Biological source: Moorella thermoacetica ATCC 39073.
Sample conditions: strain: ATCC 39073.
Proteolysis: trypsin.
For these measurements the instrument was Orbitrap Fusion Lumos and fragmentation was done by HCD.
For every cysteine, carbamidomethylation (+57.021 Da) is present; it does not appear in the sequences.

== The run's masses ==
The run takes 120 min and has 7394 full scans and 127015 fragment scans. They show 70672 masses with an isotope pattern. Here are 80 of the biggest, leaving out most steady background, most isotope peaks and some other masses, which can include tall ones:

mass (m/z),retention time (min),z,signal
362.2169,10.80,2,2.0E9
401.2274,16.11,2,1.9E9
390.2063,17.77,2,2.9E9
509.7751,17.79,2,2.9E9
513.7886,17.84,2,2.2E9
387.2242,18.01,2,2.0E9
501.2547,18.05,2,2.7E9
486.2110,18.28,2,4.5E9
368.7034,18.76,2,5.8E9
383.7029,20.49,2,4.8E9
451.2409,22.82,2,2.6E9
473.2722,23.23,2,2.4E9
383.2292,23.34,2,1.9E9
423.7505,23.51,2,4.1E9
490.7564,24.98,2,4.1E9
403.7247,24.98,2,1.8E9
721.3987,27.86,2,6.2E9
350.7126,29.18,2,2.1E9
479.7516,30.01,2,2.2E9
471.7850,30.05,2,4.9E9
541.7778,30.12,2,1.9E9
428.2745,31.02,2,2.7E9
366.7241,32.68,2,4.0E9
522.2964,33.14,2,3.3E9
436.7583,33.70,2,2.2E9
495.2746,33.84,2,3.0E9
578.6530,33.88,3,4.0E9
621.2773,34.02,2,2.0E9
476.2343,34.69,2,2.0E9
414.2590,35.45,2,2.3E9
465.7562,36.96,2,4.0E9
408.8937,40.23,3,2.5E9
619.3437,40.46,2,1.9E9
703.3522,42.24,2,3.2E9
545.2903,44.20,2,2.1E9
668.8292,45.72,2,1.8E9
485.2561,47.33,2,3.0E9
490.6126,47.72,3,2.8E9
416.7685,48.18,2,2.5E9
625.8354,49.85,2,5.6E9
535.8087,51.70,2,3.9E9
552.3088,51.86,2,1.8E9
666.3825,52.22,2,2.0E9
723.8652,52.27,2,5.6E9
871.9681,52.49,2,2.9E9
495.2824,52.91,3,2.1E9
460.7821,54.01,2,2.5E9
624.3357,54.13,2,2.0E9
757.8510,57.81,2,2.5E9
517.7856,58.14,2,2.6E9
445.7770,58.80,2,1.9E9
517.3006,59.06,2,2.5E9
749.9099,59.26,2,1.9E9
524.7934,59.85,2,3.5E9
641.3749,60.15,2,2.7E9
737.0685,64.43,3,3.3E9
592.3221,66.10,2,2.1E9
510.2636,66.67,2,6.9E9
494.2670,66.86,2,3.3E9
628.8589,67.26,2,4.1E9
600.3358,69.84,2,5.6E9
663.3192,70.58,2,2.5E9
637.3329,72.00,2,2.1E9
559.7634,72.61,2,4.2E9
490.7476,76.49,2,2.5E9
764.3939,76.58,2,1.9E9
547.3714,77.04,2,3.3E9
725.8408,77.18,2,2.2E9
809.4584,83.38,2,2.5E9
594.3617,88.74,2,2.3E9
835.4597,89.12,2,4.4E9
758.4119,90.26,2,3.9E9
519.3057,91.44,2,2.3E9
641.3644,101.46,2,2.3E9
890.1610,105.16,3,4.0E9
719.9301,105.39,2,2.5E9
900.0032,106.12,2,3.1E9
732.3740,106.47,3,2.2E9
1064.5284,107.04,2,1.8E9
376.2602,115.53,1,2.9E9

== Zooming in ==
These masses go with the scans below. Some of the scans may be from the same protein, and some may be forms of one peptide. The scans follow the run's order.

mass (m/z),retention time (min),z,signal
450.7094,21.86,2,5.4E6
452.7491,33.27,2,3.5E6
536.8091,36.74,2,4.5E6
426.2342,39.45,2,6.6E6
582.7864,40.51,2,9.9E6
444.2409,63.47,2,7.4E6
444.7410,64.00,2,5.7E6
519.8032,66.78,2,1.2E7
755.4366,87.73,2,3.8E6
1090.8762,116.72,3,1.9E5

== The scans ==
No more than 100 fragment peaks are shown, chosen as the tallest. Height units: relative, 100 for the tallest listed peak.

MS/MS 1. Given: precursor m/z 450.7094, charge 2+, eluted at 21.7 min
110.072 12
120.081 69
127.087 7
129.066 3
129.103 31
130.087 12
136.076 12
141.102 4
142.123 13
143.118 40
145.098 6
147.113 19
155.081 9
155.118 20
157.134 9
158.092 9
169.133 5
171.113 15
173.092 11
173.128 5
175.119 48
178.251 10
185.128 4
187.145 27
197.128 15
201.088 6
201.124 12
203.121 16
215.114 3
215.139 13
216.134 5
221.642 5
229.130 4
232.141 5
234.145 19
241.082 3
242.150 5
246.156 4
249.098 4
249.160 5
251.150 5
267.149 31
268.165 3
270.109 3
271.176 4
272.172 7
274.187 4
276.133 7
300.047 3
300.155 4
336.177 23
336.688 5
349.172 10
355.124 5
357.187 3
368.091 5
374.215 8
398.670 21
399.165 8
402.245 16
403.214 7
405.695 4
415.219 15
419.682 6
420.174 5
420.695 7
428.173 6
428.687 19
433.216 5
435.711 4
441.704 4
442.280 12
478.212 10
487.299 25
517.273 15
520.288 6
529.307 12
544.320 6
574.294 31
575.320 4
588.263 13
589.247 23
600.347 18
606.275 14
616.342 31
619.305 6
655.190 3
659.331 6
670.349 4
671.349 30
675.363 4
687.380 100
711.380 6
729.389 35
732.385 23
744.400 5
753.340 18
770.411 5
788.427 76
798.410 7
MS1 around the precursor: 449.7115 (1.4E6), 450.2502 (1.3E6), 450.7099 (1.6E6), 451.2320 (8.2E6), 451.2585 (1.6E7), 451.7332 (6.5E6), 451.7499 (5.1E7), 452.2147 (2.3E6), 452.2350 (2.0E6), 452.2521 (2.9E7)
Plausible peptides: {"FFQEDSK": "confident"}
Source protein: Isopentenyl-diphosphate delta-isomerase (fni, Q2RIU8)
Peak identities: immonium F (120.081), a2 (267.149), y1-H2O (129.103), y5-NH3 (589.247), y1 (147.113), y2 (234.145), y6 (753.340), y5 (606.275), y5-H2O (588.263), y1-NH3 (130.087), y3 (349.172), y4 (478.212), y2-H2O (216.134), precursor-H2O++ (441.704)
Likely interfering peptide: AVEASPLGR (2+, m/z 450.25): b2 (171.113), y1 (175.119), y2 (232.141), b3 (300.155), y4 (442.280), y5 (529.307), y6 (600.347), y7 (729.389)

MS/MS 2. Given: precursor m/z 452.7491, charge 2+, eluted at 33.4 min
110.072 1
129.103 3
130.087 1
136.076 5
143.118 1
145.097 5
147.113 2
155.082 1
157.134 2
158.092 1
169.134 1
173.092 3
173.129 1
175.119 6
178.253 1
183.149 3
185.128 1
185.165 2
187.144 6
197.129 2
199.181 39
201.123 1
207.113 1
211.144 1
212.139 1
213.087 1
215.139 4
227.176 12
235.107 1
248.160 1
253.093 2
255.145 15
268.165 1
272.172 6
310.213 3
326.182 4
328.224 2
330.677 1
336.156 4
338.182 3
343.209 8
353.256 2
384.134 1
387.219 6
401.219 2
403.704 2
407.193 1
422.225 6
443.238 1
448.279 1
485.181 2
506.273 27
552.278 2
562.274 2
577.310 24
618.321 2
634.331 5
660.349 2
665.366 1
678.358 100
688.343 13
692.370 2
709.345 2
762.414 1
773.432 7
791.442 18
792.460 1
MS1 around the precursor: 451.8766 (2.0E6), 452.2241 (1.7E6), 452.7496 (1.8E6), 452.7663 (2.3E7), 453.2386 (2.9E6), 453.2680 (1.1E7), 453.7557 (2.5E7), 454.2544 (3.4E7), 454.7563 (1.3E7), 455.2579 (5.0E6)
Plausible peptides: {"AAPLVDYR": "likely"}
Source protein: 4-alpha-glucanotransferase (Moth_1850, Q2RHD9), if the peptide is right
Peak identities: y1 (175.119), immonium Y (136.076), y2 (338.182), y4 (552.278), y5 (665.366), y6 (762.414), y1-NH3 (158.092), a3 (212.139)
Likely interfering peptide: ILTAYAPR (2+, m/z 452.77): b2 (227.176), y2 (272.172), b3 (328.224), y3 (343.209), y4 (506.273), y5 (577.310), y6 (678.358), y7 (791.442)

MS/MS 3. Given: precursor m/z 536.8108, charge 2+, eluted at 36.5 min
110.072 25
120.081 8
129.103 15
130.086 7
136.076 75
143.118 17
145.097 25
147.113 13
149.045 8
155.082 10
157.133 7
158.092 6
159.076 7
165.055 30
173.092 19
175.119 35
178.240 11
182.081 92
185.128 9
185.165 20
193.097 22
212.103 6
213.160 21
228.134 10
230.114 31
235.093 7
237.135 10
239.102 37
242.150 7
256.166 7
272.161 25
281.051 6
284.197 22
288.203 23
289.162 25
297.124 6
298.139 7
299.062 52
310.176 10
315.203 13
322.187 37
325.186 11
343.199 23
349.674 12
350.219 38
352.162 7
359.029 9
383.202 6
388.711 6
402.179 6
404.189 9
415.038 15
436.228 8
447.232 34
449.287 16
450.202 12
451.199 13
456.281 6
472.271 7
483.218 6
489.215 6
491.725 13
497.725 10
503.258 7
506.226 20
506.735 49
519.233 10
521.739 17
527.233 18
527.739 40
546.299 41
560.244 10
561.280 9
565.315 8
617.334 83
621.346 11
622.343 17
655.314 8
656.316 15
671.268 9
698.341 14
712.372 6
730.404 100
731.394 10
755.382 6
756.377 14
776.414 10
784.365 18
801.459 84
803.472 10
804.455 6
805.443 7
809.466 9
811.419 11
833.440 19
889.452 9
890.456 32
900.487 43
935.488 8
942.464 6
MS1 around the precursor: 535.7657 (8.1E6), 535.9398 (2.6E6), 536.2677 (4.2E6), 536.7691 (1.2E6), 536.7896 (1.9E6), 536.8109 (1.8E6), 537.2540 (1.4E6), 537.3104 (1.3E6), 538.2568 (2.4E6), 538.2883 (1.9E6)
Plausible peptides: {"TGIALAVGSQR": "confident"}
Source protein: Isopentenyl-diphosphate delta-isomerase (fni, Q2RIU8)
Peak identities: y8 (801.459), y6 (617.334), y5 (546.299), y1 (175.119), y4 (447.232), b3 (272.161), b4 (343.199), a4 (315.203), b4-H2O (325.186), b2 (159.076), b5 (456.281), y1-NH3 (158.092)
Likely interfering peptide: TAGILNVDNR (2+, m/z 536.79): b2 (173.092), b3 (230.114), y2 (289.162), y3 (404.189), y4 (503.258), y8 (900.487)

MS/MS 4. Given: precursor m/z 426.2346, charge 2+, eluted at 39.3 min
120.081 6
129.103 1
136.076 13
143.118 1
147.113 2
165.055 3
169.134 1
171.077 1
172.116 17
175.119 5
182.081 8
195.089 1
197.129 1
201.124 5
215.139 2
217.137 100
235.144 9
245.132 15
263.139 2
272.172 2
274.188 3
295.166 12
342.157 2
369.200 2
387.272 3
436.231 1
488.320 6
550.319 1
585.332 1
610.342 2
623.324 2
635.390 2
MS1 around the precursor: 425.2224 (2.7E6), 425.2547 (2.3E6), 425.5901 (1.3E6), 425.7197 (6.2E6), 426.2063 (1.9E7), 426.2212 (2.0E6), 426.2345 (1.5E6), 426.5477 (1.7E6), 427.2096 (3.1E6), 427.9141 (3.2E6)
Plausible peptides: {"ESFTIVR": "probable"}
Source protein: Isopentenyl-diphosphate delta-isomerase (fni, Q2RIU8)
Peak identities: immonium F (120.081), y4 (488.320), y1 (175.119), y3 (387.272), y2 (274.188), y5 (635.390)

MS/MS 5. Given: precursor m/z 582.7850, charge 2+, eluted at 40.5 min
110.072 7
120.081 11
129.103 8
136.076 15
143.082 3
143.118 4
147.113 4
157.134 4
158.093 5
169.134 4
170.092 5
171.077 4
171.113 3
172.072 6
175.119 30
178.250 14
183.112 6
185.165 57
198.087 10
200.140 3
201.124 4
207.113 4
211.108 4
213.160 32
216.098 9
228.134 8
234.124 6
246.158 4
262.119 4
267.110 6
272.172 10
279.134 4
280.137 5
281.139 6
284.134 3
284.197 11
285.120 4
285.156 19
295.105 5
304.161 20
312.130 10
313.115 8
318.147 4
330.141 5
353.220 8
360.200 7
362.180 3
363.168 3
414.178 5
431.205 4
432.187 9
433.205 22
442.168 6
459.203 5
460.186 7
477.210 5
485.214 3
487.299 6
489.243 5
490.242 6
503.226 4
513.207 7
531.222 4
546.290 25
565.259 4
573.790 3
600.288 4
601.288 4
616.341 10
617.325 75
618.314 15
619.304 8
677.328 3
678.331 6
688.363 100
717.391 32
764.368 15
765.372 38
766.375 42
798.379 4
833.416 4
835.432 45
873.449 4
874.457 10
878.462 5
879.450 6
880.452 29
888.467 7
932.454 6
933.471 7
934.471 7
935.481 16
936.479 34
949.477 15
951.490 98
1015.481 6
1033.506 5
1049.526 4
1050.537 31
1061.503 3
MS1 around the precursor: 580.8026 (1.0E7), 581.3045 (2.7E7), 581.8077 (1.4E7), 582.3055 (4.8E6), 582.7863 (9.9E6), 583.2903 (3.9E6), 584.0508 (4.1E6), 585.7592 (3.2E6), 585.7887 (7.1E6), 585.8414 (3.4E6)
Plausible peptides: {"GGTNFAAIEER": "confident"}
Source protein: Isopentenyl-diphosphate delta-isomerase (fni, Q2RIU8)
Peak identities: y6 (688.363), y5 (617.325), y7 (835.432), y1 (175.119), y4 (546.290), y3 (433.205), y2 (304.161), y8 (949.477), immonium F (120.081), b3-H2O (198.087), b4-H2O (312.130), b3 (216.098), b4-NH3 (313.115), b5-NH3 (460.186), y8-NH3 (932.454), b5 (477.210), y9-NH3 (1033.506), b5-H2O (459.203), y1-NH3 (158.093), b4 (330.141), b6-NH3 (531.222), int TNF (363.168)
Likely interfering peptide: IVAYTEQLAR (2+, m/z 582.33): b2 (213.160), y2 (246.158), b3 (284.197), y4 (487.299), y5 (616.341), y6 (717.391), y7 (880.452), y8 (951.490)

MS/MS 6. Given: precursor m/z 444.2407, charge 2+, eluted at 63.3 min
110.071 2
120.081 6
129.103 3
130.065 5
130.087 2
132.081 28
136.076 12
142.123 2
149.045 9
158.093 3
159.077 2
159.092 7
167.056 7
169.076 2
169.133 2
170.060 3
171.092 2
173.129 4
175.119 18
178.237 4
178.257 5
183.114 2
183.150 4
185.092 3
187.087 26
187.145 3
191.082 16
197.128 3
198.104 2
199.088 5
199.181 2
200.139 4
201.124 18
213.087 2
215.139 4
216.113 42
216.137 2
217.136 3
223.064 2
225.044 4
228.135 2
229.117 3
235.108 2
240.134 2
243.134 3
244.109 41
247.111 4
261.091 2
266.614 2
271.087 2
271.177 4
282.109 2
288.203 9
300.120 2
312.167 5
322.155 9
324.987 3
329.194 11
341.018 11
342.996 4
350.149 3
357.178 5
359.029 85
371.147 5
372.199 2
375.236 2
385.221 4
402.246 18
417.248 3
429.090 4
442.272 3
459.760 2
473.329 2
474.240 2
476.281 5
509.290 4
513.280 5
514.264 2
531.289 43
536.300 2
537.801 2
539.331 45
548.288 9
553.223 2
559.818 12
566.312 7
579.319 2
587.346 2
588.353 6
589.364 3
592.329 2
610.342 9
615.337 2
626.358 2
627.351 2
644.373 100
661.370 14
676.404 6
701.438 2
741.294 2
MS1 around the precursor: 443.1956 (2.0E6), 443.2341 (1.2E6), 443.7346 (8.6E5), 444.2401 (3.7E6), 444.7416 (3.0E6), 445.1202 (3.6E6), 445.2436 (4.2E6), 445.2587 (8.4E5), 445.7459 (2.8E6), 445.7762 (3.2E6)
Plausible peptides: {"GWLENIR": "confident"}
Source protein: Isopentenyl-diphosphate delta-isomerase (fni, Q2RIU8)
Peak identities: y5 (644.373), y4 (531.289), a2 (216.113), b2 (244.109), y1 (175.119), y3 (402.246), a3 (329.194), y2 (288.203), immonium W (159.092), int LEN (357.178), y4-H2O (513.280), y2-NH3 (271.177), y3-NH3 (385.221), y1-NH3 (158.093), y5-NH3 (627.351), y4-NH3 (514.264), y5-H2O (626.358)

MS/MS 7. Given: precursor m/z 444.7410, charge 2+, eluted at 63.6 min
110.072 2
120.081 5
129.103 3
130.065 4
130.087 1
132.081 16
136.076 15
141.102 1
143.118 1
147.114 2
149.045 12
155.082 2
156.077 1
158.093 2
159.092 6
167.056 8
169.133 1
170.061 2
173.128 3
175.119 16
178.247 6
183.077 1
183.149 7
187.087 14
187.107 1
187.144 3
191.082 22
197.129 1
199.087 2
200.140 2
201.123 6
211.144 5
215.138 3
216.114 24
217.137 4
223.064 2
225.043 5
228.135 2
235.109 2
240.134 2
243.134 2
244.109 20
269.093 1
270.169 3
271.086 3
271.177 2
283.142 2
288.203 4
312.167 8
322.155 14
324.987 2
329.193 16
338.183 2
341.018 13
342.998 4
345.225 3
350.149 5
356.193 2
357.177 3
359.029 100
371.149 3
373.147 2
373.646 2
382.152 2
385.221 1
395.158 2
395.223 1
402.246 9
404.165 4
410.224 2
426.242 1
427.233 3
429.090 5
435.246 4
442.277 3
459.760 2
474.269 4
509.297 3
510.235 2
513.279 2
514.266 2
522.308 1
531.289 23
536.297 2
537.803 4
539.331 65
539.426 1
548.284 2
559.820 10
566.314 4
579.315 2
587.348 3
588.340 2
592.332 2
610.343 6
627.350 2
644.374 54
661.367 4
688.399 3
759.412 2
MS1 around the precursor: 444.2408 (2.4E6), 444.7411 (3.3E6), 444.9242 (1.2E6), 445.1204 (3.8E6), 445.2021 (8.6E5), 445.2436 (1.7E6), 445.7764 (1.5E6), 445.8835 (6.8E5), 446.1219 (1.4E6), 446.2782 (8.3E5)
Plausible peptides: {"GWLENIR via the M+1 peak": "probable"}
Source protein: Isopentenyl-diphosphate delta-isomerase (fni, Q2RIU8)
Peak identities: y5 (644.374), a2 (216.114), y4 (531.289), b2 (244.109), y1 (175.119), y3 (402.246), immonium W (159.092), y2 (288.203), int LEN (357.177), y2-NH3 (271.177), y1-NH3 (158.093), y4-NH3 (514.266), y4-H2O (513.279), y5-NH3 (627.350), y3-NH3 (385.221)

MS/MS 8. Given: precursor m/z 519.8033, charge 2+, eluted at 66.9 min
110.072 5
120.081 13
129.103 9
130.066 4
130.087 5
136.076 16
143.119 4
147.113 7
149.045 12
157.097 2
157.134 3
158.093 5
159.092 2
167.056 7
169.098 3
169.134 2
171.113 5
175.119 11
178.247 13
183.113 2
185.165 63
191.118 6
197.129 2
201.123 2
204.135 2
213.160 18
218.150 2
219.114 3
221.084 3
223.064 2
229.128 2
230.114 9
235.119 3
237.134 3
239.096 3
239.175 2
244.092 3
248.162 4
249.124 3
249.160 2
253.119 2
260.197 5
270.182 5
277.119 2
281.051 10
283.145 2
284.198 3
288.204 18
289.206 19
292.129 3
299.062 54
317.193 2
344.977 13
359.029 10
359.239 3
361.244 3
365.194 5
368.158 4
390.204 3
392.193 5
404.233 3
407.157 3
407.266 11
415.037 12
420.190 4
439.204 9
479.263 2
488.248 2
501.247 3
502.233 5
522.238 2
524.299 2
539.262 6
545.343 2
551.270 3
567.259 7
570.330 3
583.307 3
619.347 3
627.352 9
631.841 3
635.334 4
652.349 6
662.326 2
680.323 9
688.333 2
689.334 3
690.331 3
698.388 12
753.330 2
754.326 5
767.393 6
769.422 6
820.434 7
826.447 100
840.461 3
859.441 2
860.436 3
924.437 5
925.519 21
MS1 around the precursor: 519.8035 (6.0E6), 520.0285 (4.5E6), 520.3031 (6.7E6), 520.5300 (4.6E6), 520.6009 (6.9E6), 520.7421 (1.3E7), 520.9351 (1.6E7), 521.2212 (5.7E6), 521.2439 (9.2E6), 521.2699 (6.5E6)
Plausible peptides: {"IVGAAGYFLK": "confident"}
Source protein: Isopentenyl-diphosphate delta-isomerase (fni, Q2RIU8)
Peak identities: y8 (826.447), a2 (185.165), y9 (925.519), b2 (213.160), immonium Y (136.076), immonium F (120.081), y6 (698.388), y3 (407.266), y5 (627.352), y1-H2O (129.103), y1 (147.113), y7 (769.422), b3 (270.182), y2 (260.197), y1-NH3 (130.087), int GYF (368.158), y4 (570.330), int AGY (292.129)
Likely interfering peptide: VHQWEIDQYLTK (3+, m/z 520.60): b2 (237.134), y2 (248.162), y3 (361.244), b3 (365.194), b4 (551.270), y6 (767.393)

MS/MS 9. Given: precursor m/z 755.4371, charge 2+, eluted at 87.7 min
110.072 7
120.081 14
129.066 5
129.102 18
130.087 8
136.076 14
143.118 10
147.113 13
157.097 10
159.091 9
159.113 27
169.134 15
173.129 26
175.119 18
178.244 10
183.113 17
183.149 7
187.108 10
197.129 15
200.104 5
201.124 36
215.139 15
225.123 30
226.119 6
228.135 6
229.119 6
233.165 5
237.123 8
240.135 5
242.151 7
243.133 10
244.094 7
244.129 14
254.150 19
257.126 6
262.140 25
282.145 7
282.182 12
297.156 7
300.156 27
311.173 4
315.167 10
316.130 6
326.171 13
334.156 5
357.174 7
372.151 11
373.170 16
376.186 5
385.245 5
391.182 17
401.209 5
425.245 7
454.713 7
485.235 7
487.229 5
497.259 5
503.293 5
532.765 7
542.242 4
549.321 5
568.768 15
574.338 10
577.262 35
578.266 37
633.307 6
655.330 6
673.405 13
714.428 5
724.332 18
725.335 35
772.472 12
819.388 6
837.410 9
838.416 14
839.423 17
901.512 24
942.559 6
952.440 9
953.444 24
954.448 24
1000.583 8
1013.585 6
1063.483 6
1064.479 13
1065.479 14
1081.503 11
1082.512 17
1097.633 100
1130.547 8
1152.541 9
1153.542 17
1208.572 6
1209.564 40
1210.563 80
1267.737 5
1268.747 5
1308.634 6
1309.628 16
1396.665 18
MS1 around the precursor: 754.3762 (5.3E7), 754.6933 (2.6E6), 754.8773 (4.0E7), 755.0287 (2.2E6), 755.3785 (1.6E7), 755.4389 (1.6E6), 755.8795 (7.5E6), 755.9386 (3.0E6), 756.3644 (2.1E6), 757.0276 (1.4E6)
Plausible peptides: {"ELGLPVEVVATGGIR": "confident"}
Source protein: Isopentenyl-diphosphate delta-isomerase (fni, Q2RIU8)
Peak identities: y11 (1097.633), b2-H2O (225.123), b3 (300.156), y9 (901.512), y1 (175.119), a2 (215.139), y7 (673.405), int PVE (326.171), y8 (772.472), y6 (574.338), b2 (243.133), y10 (1000.583), b3-H2O (282.145), int GGI (228.135), y13 isotope (1268.747), y11++ (549.321), y13 (1267.737), y5 (503.293)

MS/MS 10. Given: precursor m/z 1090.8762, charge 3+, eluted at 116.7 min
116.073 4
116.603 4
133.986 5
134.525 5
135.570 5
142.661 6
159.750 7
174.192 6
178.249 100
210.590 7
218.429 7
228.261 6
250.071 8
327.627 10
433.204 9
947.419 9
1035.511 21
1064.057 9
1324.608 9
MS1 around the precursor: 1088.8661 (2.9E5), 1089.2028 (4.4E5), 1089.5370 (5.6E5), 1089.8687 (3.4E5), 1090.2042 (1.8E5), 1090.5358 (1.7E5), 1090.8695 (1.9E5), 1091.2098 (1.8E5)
Plausible peptides: not identified

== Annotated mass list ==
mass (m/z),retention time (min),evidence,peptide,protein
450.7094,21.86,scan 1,FFQEDSK,fni
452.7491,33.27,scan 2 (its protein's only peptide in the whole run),AAPLVDYR (uncertain),"4-alpha-glucanotransferase (Q2RHD9), if the peptide is right (rests on one peptide)"
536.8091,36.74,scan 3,TGIALAVGSQR,fni
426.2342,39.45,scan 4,ESFTIVR,fni
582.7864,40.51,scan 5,GGTNFAAIEER,fni
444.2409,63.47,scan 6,GWLENIR,fni
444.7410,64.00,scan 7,GWLENIR via the M+1 peak,fni
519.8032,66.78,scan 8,IVGAAGYFLK,fni
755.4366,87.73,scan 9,ELGLPVEVVATGGIR,fni
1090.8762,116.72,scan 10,no label,-

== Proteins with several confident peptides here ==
- Scans 1, 3, 4, 5, 6, 7, 8 and 9: 7 peptides of Isopentenyl-diphosphate delta-isomerase (fni, Q2RIU8). These scans cover residues 19-25, 89-99, 109-115, 169-175, 216-226, 251-265 and 280-289 of its 346 residues.